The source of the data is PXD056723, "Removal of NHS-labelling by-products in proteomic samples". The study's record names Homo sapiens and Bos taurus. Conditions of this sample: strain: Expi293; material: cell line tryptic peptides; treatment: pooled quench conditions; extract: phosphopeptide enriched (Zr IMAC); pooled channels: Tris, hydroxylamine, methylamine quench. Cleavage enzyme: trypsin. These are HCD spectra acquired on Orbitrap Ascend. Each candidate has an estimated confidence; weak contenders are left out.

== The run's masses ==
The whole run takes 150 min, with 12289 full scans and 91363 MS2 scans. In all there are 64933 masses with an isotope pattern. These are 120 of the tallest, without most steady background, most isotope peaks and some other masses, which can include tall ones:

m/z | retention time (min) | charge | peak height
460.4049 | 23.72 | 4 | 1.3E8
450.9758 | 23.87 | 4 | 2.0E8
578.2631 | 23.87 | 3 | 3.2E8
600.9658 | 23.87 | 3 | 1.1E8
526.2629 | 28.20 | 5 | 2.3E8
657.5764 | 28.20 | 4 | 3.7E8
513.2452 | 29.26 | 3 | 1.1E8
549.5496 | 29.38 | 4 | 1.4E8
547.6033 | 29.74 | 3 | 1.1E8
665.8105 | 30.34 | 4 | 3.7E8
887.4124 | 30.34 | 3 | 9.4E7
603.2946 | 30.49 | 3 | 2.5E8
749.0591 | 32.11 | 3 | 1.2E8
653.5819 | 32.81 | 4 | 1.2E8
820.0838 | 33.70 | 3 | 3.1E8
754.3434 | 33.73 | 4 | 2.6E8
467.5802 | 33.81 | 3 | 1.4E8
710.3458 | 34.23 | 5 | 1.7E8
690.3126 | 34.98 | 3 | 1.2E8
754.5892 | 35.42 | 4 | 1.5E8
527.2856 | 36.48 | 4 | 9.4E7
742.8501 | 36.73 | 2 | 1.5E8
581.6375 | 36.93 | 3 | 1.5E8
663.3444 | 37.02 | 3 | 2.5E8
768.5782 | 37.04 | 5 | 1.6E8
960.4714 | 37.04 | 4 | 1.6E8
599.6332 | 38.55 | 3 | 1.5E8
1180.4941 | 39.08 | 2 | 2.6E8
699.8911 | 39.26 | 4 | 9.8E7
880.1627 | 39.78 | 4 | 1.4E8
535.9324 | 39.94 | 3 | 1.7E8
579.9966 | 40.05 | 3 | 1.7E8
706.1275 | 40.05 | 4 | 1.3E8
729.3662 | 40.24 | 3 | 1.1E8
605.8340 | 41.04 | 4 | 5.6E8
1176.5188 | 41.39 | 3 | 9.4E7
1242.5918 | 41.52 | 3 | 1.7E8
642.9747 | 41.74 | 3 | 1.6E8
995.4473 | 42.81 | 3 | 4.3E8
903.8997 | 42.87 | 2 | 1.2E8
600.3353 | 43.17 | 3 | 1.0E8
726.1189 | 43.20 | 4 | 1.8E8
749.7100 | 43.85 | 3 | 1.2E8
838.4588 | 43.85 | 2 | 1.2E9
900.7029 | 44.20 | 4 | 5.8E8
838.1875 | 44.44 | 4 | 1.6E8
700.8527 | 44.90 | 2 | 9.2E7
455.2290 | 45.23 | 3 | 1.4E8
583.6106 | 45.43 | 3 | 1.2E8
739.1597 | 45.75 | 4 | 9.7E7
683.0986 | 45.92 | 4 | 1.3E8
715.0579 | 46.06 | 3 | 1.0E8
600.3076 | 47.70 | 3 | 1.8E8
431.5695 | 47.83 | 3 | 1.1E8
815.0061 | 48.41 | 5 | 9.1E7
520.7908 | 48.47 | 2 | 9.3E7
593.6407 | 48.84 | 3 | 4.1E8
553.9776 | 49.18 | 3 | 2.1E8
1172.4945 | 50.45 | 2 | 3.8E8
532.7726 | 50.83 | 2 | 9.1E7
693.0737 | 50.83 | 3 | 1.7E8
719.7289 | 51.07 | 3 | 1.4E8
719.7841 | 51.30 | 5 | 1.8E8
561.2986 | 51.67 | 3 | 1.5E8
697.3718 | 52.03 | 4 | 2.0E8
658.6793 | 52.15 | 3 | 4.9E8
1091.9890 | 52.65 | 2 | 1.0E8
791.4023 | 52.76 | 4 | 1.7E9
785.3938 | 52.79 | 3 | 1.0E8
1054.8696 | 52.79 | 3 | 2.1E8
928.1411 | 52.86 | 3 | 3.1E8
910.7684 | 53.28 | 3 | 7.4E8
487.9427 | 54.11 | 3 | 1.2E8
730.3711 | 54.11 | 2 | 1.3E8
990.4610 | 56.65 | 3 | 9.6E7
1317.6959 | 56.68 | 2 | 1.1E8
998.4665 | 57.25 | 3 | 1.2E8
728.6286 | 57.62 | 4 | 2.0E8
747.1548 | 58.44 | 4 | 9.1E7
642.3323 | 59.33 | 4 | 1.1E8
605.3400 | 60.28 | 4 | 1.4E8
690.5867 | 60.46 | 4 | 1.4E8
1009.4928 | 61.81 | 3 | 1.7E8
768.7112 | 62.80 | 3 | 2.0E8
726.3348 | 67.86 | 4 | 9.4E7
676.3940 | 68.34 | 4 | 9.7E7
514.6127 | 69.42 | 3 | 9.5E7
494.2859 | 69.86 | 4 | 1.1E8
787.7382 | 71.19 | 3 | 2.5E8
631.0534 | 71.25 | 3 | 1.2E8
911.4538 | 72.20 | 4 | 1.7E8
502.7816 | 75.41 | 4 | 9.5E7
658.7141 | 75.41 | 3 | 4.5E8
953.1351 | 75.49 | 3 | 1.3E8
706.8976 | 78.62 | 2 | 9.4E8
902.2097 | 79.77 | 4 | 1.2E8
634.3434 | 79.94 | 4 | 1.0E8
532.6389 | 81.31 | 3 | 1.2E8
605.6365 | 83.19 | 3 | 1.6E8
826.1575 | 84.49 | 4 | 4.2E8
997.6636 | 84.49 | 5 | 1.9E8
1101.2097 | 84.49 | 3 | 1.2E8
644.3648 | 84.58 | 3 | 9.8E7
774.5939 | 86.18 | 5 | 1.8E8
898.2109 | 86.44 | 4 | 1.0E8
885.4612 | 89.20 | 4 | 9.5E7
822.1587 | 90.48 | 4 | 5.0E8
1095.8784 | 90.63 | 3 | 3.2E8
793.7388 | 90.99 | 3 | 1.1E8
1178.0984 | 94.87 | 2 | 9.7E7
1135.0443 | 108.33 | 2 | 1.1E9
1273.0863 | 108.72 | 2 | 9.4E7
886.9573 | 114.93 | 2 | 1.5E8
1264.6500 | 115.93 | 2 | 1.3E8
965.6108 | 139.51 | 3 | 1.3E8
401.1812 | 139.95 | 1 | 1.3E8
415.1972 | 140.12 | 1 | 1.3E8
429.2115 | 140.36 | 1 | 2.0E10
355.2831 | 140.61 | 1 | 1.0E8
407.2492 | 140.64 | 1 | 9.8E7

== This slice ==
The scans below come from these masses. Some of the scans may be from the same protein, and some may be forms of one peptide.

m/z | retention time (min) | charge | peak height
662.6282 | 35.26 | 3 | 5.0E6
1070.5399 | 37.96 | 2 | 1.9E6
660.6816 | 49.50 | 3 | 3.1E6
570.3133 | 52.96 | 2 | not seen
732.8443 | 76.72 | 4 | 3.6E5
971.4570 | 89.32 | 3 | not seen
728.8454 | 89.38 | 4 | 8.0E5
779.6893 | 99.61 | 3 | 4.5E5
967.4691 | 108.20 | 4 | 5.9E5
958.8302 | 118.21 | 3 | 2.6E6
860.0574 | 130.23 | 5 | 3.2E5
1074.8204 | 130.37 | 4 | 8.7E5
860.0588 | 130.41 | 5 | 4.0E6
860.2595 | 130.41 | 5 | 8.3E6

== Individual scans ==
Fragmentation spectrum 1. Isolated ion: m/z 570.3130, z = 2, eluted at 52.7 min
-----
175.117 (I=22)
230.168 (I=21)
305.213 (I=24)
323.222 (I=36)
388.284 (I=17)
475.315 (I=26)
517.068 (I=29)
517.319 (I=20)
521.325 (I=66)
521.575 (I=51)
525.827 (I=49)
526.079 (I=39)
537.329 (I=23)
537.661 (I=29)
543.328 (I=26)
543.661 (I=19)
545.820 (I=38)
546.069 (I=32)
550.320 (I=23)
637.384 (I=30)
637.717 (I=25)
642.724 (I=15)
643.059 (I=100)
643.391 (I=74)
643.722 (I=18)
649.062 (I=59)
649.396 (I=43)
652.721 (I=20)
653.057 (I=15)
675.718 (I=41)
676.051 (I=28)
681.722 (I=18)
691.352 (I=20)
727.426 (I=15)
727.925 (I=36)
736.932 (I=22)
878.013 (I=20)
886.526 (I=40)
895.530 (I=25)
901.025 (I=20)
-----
Ions assigned: 175.117: y1 +R, 550.320: b3 +[TMTpro]-ASS, 649.396: b4 +V, 305.213: tag ion
Ranking:
* [TMTpro]-ASSVC[Carbamidomethyl]RR [90%]

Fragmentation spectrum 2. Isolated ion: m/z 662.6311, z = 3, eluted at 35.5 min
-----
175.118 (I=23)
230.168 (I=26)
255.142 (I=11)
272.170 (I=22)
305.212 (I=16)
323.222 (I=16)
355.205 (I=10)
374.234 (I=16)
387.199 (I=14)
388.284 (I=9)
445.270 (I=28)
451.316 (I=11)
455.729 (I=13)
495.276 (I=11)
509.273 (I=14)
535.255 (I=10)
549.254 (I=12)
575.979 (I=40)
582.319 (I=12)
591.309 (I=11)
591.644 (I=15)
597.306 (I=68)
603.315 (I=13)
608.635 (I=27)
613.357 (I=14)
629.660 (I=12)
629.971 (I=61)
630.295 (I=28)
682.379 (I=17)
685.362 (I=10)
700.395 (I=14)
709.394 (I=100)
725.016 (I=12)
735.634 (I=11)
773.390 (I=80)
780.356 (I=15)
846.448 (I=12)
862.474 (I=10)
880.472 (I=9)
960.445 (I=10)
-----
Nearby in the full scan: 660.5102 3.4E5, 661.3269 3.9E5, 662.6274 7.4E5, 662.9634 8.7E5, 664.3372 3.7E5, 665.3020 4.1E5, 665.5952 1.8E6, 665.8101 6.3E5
Ions assigned: 175.118: y1 +R, 272.170: y2 +P, 773.390: y7, 387.199: y7²⁺, 455.729: y8²⁺ +H, 255.142: y2-NH3, 709.394: y7-CH4SO, 846.448: y8-CH4SO, 445.270: b2-H3PO4, 613.357: b4-H3PO4, 780.356: b5-H3PO4, 629.971: precursor-H3PO4³⁺, 305.212: tag ion
Ranking:
* [TMTpro]-S[Phospho]APAS[Phospho]PTHPGLM[Oxidation]SPR [55%]
* [TMTpro]-S[Phospho]APASPT[Phospho]HPGLM[Oxidation]SPR [40%]
Same sequence; the site is what is uncertain.

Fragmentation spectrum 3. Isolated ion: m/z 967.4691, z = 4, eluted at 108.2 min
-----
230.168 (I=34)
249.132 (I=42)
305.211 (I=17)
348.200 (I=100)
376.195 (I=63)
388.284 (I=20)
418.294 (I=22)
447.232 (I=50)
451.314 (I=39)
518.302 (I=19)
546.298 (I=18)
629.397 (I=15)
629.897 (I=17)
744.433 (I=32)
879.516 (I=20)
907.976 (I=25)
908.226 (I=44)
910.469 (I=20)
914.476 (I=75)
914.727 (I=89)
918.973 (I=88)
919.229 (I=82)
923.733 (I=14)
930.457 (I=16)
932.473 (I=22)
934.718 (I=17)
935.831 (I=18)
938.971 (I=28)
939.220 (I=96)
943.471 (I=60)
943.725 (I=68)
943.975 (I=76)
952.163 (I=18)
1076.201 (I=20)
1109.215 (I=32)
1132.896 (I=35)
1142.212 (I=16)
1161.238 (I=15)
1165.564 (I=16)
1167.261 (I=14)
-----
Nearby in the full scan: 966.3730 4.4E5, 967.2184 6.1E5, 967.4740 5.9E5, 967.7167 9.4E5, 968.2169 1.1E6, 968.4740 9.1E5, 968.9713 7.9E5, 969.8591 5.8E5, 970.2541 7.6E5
Ions assigned: none made
Ranking: no reliable match

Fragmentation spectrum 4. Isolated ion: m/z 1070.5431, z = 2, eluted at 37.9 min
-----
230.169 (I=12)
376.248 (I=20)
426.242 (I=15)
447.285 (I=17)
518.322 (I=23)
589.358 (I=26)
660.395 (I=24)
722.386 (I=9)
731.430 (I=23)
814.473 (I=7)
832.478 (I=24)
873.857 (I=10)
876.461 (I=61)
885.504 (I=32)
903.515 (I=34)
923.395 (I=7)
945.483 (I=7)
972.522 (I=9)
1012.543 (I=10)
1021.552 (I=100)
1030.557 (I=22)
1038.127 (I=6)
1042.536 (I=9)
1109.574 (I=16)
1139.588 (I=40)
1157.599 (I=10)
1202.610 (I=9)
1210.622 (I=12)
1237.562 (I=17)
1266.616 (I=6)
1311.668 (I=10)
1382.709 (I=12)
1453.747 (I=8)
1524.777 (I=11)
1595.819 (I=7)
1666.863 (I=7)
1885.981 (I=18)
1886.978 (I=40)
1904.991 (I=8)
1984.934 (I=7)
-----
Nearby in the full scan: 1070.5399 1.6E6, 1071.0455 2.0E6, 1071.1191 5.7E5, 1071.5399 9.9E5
Ions assigned: 426.242: y4, 722.386: y7 +PAQ, 876.461: y9 +PG, 1237.562: y12 +PPS[Phospho], 376.248: b1 +[TMTpro]-A, 447.285: b2 +A, 518.322: b3 +A, 589.358: b4 +A, 660.395: b5 +A, 731.430: b6 +A, 832.478: b7 +T, 903.515: b8 +A, 945.483: y10-H3PO4, 1042.536: y11-H3PO4, 1139.588: y12-H3PO4, 1210.622: y13-H3PO4, 1311.668: y14-H3PO4, 1382.709: y15-H3PO4, 1453.747: y16-H3PO4, 1524.777: y17-H3PO4, 1595.819: y18-H3PO4, 1666.863: y19-H3PO4, 814.473: b7-H2O, 885.504: b8-H2O, 1021.552: precursor-H3PO4²⁺
Ranking:
* [TMTpro]-AAAAAATAPPS[Phospho]PGPAQPGPR [99%]

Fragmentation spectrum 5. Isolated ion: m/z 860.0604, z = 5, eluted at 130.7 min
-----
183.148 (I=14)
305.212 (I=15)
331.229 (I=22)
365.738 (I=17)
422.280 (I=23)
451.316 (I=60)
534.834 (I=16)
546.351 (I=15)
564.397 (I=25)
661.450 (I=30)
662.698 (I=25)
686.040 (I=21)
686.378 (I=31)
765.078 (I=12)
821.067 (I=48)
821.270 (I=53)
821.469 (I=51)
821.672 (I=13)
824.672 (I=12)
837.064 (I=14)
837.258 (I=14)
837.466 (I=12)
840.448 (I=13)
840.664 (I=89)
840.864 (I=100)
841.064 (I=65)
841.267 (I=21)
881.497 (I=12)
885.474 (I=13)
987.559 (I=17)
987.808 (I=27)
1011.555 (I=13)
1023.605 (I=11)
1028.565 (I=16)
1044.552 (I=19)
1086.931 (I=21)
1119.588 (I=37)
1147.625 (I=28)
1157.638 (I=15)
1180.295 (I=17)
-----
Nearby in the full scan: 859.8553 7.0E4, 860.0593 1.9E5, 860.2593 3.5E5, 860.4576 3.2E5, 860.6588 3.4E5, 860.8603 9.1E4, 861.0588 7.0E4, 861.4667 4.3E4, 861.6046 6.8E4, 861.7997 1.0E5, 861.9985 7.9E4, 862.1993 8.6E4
Ions assigned: 451.316: y1 +K[TMTpro], 564.397: y2 +L, 661.450: y3 +P, 331.229: y3²⁺, 546.351: b2 +[TMTpro]-IQ, 881.497: b5 +FTS, 1157.638: b7 +LY, 1028.565: b12²⁺, 686.040: b12³⁺, 365.738: y4-H3PO4²⁺, 422.280: y5-H3PO4²⁺, 534.834: y7-H3PO4²⁺, 305.212: tag ion, 686.378: b12³⁺ M+1
Ranking:
* [TMTpro]-IQFTSLYHK[TMTpro]EEAPAS[Phospho]PLRPLYPQIS[Phospho]PLK[TMTpro] [75%]
* [TMTpro]-IQFTSLYHK[TMTpro]EEAPASPLRPLY[Phospho]PQIS[Phospho]PLK[TMTpro] [10%]
Same sequence; the site is what is uncertain.

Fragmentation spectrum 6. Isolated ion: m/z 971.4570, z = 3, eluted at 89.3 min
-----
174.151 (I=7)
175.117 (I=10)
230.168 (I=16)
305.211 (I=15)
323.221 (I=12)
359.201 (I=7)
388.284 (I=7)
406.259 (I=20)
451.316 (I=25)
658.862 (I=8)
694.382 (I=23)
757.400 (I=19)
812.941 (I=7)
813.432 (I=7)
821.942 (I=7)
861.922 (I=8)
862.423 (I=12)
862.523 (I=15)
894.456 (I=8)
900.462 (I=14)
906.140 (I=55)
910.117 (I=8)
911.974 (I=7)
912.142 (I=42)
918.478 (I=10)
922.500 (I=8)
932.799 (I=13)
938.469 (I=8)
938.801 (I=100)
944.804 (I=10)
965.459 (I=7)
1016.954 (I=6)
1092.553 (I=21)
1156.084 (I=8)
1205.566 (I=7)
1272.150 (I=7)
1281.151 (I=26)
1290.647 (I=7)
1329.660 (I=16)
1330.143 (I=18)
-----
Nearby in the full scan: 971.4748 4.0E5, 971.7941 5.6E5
Ions assigned: 175.117: y1 +R, 359.201: y3 +SP, 757.400: y7, 894.456: y8 +H, 1092.553: y10 +PT, 406.259: b1 +[TMTpro]-T, 1329.660: y13-H3PO4, 658.862: b10-H3PO4²⁺, 694.382: b11-H3PO4²⁺, 861.922: b14-H3PO4²⁺, 938.801: precursor-H3PO4³⁺, 965.459: precursor-H2O³⁺, 305.211: tag ion, 862.423: b14-H3PO4²⁺ M+1
Ranking:
* [TMTpro]-TPFGPLS[Phospho]SRSAPAS[Phospho]PTHPGLMSPR [30%]
* [TMTpro]-TPFGPLSSRS[Phospho]APAS[Phospho]PTHPGLMSPR [30%]
* [TMTpro]-TPFGPLSS[Phospho]RSAPAS[Phospho]PTHPGLMSPR [25%]
Same sequence; the site is what is uncertain.

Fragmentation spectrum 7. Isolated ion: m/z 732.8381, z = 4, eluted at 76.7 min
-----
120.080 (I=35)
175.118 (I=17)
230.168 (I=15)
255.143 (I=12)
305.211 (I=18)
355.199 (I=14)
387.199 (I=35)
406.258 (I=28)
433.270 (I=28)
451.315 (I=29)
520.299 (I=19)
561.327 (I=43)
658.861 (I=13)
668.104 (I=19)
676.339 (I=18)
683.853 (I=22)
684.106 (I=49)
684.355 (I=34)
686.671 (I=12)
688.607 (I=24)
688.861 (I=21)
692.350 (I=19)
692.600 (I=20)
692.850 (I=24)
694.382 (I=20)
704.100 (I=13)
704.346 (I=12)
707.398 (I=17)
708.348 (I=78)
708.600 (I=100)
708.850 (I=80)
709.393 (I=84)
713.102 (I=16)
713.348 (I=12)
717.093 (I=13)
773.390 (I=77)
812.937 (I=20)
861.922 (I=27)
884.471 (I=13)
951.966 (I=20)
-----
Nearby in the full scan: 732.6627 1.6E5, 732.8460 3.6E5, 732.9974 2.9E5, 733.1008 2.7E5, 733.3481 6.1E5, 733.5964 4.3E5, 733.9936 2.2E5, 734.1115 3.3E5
Ions assigned: 175.118: y1 +R, 676.339: y6, 773.390: y7 +P, 387.199: y7²⁺, 406.258: b1 +[TMTpro]-T, 707.398: b4 +PFG, 255.143: y2-NH3, 709.393: y7-CH4SO, 355.199: y7-CH4SO²⁺, 708.850: y14-H3PO4²⁺, 658.861: b10-H3PO4²⁺, 694.382: b11-H3PO4²⁺, 861.922: b14-H3PO4²⁺, 708.348: precursor-H3PO4⁴⁺, 120.080: immonium F, 305.211: tag ion, 708.600: precursor-H3PO4⁴⁺ M+1
Ranking:
* [TMTpro]-TPFGPLSSRS[Phospho]APAS[Phospho]PTHPGLM[Oxidation]SPR [40%]
* [TMTpro]-TPFGPLS[Phospho]SRSAPAS[Phospho]PTHPGLM[Oxidation]SPR [20%]
* [TMTpro]-TPFGPLSS[Phospho]RSAPAS[Phospho]PTHPGLM[Oxidation]SPR [20%]
* something else [20%]
Same sequence; the site is what is uncertain.

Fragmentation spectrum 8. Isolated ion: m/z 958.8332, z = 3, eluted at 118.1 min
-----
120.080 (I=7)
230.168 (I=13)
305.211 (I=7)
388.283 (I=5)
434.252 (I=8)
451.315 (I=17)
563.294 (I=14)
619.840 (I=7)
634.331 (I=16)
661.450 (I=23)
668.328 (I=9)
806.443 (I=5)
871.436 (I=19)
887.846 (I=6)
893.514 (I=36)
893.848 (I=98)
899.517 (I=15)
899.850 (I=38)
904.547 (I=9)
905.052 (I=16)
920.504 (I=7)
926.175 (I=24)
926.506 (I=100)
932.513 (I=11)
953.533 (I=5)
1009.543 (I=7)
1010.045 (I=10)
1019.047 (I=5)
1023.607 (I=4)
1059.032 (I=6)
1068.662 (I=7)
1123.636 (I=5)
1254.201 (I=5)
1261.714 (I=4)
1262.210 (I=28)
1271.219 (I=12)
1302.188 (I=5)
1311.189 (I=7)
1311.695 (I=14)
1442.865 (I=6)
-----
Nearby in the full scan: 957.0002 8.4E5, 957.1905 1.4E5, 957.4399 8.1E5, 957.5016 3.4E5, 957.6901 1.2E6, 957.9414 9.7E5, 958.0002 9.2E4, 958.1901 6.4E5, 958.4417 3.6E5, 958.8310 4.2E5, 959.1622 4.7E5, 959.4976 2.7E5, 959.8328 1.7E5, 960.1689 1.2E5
Ions assigned: 451.315: y1 +K[TMTpro], 661.450: y3 +PL, 953.533: y13²⁺, 434.252: b1 +[TMTpro]-E, 563.294: b2 +E, 634.331: b3 +A, 668.328: b9²⁺, 1068.662: y7-H3PO4, 1311.695: y8-H2O, 904.547: y13-H3PO4²⁺, 871.436: b6-H3PO4, 926.175: precursor-H3PO4³⁺, 305.211: tag ion, 905.052: y13-H3PO4²⁺ M+1
Ranking:
* [TMTpro]-EEAPAS[Phospho]PLRPLYPQIS[Phospho]PLK[TMTpro] [90%]

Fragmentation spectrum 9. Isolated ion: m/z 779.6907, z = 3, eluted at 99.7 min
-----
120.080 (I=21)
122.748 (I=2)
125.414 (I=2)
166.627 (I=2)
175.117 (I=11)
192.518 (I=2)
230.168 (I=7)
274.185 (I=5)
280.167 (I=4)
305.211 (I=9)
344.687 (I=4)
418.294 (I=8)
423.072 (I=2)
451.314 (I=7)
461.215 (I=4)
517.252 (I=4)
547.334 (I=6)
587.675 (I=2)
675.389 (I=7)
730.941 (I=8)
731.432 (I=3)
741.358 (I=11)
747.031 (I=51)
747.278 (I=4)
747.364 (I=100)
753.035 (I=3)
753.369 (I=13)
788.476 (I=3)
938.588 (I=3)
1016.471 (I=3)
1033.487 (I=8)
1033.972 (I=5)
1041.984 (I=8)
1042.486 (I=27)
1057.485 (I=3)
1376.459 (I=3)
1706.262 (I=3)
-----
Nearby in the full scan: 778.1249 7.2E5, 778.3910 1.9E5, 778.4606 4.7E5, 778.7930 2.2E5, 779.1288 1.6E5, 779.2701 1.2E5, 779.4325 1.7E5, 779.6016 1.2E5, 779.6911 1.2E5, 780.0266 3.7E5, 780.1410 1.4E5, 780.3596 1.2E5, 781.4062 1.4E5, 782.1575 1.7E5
Ions assigned: 175.117: y1 +R, 274.185: y2 +V, 280.167: y4²⁺ +ER, 344.687: y5²⁺ +E, 418.294: b1 +[TMTpro]-L, 547.334: b2 +E, 675.389: b3 +Q, 788.476: b4 +L, 1033.487: y8-H3PO4, 517.252: y8-H3PO4²⁺, 747.031: precursor-H3PO4³⁺, 120.080: immonium F, 305.211: tag ion, 747.364: precursor-H3PO4³⁺ M+1
Ranking:
* [TMTpro]-LEQLC[Carbamidomethyl]EEFS[Phospho]EEERVR [99%]

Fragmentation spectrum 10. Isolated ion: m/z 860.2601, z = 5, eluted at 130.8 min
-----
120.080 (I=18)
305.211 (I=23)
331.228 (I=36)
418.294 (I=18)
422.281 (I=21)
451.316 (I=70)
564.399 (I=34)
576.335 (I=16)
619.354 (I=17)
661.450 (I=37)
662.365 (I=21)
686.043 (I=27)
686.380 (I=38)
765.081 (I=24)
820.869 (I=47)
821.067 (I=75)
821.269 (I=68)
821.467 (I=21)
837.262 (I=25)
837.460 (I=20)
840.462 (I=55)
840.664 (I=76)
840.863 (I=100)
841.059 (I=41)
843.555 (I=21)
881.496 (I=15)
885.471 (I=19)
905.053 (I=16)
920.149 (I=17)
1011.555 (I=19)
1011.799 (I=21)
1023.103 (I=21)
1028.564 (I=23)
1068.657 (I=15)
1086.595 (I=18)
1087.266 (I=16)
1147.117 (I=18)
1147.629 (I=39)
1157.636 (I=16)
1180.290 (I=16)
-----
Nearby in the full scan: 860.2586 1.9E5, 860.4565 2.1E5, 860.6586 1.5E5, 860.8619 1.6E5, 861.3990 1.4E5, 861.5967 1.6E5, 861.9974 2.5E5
Ions assigned: 451.316: y1 +K[TMTpro], 564.399: y2 +L, 661.450: y3 +P, 331.228: y3²⁺, 418.294: b1 +[TMTpro]-I, 881.496: b5, 1157.636: b7 +LY, 576.335: b9³⁺ +HK[TMTpro], 619.354: b10³⁺ +E, 662.365: b11³⁺ +E, 1028.564: b12²⁺ +A, 686.043: b12³⁺, 843.555: y5-H3PO4, 422.281: y5-H3PO4²⁺, 1068.657: y7-H3PO4, 1147.117: b15-H3PO4²⁺, 840.462: precursor-H3PO4⁵⁺, 120.080: immonium F, 305.211: tag ion, 686.380: b12³⁺ M+1, 840.664: precursor-H3PO4⁵⁺ M+1, 840.863: precursor-H3PO4⁵⁺ M+2, 841.059: precursor-H3PO4⁵⁺ M+3, 1147.629: b15-H3PO4²⁺ M+1
Ranking:
* [TMTpro]-IQFTSLYHK[TMTpro]EEAPAS[Phospho]PLRPLYPQIS[Phospho]PLK[TMTpro] with an M+1 precursor [85%]
* something else [15%]

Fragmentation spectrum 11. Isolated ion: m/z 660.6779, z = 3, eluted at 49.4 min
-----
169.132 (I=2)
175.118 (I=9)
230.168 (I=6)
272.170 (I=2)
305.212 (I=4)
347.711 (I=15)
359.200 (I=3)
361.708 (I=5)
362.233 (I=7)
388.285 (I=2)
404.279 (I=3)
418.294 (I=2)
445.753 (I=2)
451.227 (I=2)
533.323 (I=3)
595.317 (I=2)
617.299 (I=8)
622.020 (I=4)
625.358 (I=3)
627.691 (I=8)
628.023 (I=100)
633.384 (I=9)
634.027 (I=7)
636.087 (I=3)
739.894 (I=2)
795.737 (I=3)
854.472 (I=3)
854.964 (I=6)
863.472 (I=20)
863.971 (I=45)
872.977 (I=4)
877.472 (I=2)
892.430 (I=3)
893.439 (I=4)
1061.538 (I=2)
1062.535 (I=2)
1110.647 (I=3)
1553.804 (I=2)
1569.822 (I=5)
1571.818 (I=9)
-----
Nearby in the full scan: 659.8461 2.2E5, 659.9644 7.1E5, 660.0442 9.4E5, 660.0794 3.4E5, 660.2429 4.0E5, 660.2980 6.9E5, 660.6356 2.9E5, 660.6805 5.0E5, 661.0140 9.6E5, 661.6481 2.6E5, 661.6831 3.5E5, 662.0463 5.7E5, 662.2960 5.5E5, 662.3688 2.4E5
Ions assigned: 175.118: y1 +R, 451.227: y3 +FE, 404.279: b1 +[TMTpro]-V, 533.323: b2 +E, 633.384: b6²⁺, 617.299: y5-H3PO4, 739.894: y10-H3PO4²⁺, 854.472: b10-H3PO4²⁺, 628.023: precursor-H3PO4³⁺, 305.212: tag ion
Ranking:
* [TMTpro]-VEQATK[TMTpro]PS[Phospho]FER [98%]

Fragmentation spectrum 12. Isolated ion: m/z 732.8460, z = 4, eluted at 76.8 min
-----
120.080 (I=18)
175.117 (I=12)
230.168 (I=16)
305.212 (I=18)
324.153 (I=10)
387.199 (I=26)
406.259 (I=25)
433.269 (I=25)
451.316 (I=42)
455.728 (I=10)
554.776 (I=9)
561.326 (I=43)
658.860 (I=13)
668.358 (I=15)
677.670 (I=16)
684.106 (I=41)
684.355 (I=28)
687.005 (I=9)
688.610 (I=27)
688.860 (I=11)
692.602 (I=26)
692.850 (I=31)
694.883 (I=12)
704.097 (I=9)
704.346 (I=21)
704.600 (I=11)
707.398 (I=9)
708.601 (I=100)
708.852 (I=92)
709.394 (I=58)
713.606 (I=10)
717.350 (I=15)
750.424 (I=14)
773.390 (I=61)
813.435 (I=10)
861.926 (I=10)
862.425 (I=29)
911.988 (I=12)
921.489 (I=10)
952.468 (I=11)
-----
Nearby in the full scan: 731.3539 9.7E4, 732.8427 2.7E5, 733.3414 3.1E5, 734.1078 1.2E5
Ions assigned: 175.117: y1 +R, 773.390: y7, 387.199: y7²⁺, 455.728: y8²⁺ +H, 554.776: y10²⁺ +PT, 406.259: b1 +[TMTpro]-T, 707.398: b4 +PFG, 709.394: y7-CH4SO, 708.852: y14-H3PO4²⁺, 658.860: b10-H3PO4²⁺, 861.926: b14-H3PO4²⁺, 120.080: immonium F, 305.212: tag ion
Ranking:
* [TMTpro]-TPFGPLSSRS[Phospho]APAS[Phospho]PTHPGLM[Oxidation]SPR [40%]
* [TMTpro]-TPFGPLS[Phospho]SRSAPAS[Phospho]PTHPGLM[Oxidation]SPR [20%]
* [TMTpro]-TPFGPLSS[Phospho]RSAPAS[Phospho]PTHPGLM[Oxidation]SPR [20%]
* something else [20%]
Same sequence; the site is what is uncertain.

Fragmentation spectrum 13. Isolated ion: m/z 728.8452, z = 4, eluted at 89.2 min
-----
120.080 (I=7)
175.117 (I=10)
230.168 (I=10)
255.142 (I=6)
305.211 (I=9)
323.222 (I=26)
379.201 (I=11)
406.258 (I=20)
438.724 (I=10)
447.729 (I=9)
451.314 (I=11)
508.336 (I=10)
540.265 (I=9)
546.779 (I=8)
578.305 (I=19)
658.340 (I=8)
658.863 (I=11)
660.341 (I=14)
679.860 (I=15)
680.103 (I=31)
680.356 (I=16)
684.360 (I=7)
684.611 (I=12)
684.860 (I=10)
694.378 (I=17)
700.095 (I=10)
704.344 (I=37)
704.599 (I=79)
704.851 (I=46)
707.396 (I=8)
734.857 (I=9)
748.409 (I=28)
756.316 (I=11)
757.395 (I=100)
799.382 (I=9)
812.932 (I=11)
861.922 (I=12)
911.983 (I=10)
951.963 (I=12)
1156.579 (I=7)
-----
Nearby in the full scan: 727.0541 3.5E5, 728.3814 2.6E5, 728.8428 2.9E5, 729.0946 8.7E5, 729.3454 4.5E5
Ions assigned: 175.117: y1 +R, 660.341: y6, 757.395: y7 +P, 379.201: y7²⁺, 447.729: y8²⁺ +H, 546.779: y10²⁺ +PT, 406.258: b1 +[TMTpro]-T, 707.396: b4 +PFG, 255.142: y2-NH3, 438.724: y8-H2O²⁺, 658.863: b10-H3PO4²⁺, 694.378: b11-H3PO4²⁺, 734.857: b11-NH3²⁺, 861.922: b14-H3PO4²⁺, 704.344: precursor-H3PO4⁴⁺, 120.080: immonium F, 305.211: tag ion, 704.599: precursor-H3PO4⁴⁺ M+1, 704.851: precursor-H3PO4⁴⁺ M+2
Ranking:
* [TMTpro]-TPFGPLSSRS[Phospho]APAS[Phospho]PTHPGLMSPR [35%]
* [TMTpro]-TPFGPLS[Phospho]SRSAPAS[Phospho]PTHPGLMSPR [25%]
* [TMTpro]-TPFGPLSS[Phospho]RSAPAS[Phospho]PTHPGLMSPR [25%]
Same sequence; the site is what is uncertain.

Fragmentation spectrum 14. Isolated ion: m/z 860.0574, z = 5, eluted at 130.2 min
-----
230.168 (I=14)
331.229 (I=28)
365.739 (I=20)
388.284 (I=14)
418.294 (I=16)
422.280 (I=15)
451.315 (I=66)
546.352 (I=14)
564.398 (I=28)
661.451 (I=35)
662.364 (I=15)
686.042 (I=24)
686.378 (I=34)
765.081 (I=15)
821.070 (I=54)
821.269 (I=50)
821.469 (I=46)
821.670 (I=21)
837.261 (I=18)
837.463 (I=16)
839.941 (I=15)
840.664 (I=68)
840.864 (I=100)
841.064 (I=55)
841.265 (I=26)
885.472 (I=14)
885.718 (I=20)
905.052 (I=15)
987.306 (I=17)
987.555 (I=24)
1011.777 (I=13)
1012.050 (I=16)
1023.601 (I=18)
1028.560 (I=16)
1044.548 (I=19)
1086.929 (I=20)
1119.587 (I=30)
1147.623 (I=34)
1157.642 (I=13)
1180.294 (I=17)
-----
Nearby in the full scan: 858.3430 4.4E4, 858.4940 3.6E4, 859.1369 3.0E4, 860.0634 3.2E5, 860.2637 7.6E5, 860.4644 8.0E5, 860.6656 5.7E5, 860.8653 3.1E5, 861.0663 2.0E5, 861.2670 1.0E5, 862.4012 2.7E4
Ions assigned: 451.315: y1 +K[TMTpro], 564.398: y2 +L, 661.451: y3 +P, 331.229: y3²⁺, 418.294: b1 +[TMTpro]-I, 546.352: b2 +Q, 1157.642: b7, 662.364: b11³⁺, 1028.560: b12²⁺ +A, 686.042: b12³⁺, 365.739: y4-H3PO4²⁺, 422.280: y5-H3PO4²⁺, 686.378: b12³⁺ M+1
Ranking:
* [TMTpro]-IQFTSLYHK[TMTpro]EEAPAS[Phospho]PLRPLYPQIS[Phospho]PLK[TMTpro] [70%]
* [TMTpro]-IQFTSLYHK[TMTpro]EEAPASPLRPLY[Phospho]PQIS[Phospho]PLK[TMTpro] [15%]
* something else [15%]
Same sequence; the site is what is uncertain.

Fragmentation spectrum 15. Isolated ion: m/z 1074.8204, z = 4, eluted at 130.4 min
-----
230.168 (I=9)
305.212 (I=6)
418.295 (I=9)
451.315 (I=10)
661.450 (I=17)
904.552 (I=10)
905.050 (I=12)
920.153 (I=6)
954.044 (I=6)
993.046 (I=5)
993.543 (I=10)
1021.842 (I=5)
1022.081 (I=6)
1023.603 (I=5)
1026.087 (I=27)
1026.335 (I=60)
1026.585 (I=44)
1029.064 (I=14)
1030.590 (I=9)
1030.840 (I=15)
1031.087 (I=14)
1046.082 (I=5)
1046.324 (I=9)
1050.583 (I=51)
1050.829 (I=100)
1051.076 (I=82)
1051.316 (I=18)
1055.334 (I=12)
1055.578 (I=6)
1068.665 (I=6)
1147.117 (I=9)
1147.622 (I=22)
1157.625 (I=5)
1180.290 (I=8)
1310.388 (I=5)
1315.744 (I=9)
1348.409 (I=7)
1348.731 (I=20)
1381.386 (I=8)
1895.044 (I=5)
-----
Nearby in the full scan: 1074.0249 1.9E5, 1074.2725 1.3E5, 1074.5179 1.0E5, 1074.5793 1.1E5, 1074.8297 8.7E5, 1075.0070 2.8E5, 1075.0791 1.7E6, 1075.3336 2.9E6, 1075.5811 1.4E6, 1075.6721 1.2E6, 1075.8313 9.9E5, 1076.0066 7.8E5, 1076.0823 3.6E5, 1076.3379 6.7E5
Ions assigned: 451.315: y1 +K[TMTpro], 661.450: y3 +PL, 418.295: b1 +[TMTpro]-I, 993.046: b11²⁺, 1068.665: y7-H3PO4, 904.552: y13-H3PO4²⁺, 1147.622: y17-H2O²⁺, 1147.117: b15-H3PO4²⁺, 905.050: y13-H3PO4²⁺ M+1, 993.543: b11²⁺ M+1
Ranking:
* [TMTpro]-IQFTSLYHK[TMTpro]EEAPAS[Phospho]PLRPLYPQIS[Phospho]PLK[TMTpro] [40%]
* [TMTpro]-IQFTS[Phospho]LYHK[TMTpro]EEAPASPLRPLYPQIS[Phospho]PLK[TMTpro] [10%]
* [TMTpro]-IQFT[Phospho]SLYHK[TMTpro]EEAPASPLRPLYPQIS[Phospho]PLK[TMTpro] [5%]
* something else [45%]
Same sequence; the site is what is uncertain.

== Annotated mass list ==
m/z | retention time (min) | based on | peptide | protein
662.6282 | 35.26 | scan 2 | [TMTpro]-S[Phospho]APAS[Phospho]PTHPGLM[Oxidation]SPR (site uncertain) | FOXK1
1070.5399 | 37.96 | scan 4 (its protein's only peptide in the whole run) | [TMTpro]-AAAAAATAPPS[Phospho]PGPAQPGPR | SAMD1 (rests on one peptide)
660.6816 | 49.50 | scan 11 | [TMTpro]-VEQATK[TMTpro]PS[Phospho]FER | RBMXL1
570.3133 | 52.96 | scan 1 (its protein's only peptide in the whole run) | [TMTpro]-ASSVC[Carbamidomethyl]RR | FBXL21P (or a close relative) (rests on one peptide)
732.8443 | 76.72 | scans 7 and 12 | [TMTpro]-TPFGPLSSRS[Phospho]APAS[Phospho]PTHPGLM[Oxidation]SPR (only a guess) | FOXK1, if the peptide is right
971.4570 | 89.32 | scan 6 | [TMTpro]-TPFGPLS[Phospho]SRSAPAS[Phospho]PTHPGLMSPR (site uncertain) | FOXK1
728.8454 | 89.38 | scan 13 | [TMTpro]-TPFGPLSSRS[Phospho]APAS[Phospho]PTHPGLMSPR (site uncertain) | FOXK1
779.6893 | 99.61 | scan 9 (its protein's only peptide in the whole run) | [TMTpro]-LEQLC[Carbamidomethyl]EEFS[Phospho]EEERVR | GGNBP2 (rests on one peptide)
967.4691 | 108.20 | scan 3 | not assigned | -
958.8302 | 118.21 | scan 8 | [TMTpro]-EEAPAS[Phospho]PLRPLYPQIS[Phospho]PLK[TMTpro] | FOXK1
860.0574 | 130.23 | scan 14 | [TMTpro]-IQFTSLYHK[TMTpro]EEAPAS[Phospho]PLRPLYPQIS[Phospho]PLK[TMTpro] (site uncertain) | FOXK1
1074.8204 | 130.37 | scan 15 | [TMTpro]-IQFTSLYHK[TMTpro]EEAPAS[Phospho]PLRPLYPQIS[Phospho]PLK[TMTpro] (only a guess) | FOXK1, if the peptide is right
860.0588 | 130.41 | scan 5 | [TMTpro]-IQFTSLYHK[TMTpro]EEAPAS[Phospho]PLRPLYPQIS[Phospho]PLK[TMTpro] (site uncertain) | FOXK1
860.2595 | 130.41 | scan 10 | [TMTpro]-IQFTSLYHK[TMTpro]EEAPAS[Phospho]PLRPLYPQIS[Phospho]PLK[TMTpro] with an M+1 precursor | FOXK1

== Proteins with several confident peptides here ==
- Scans 2, 5, 6, 8, 10, 13 and 14: 4 peptides of Forkhead box protein K1 (FOXK1, P85037). These scans cover residues 199-226 and 407-430 of its 733 residues. Scans 7, 12 and 15 may belong here too.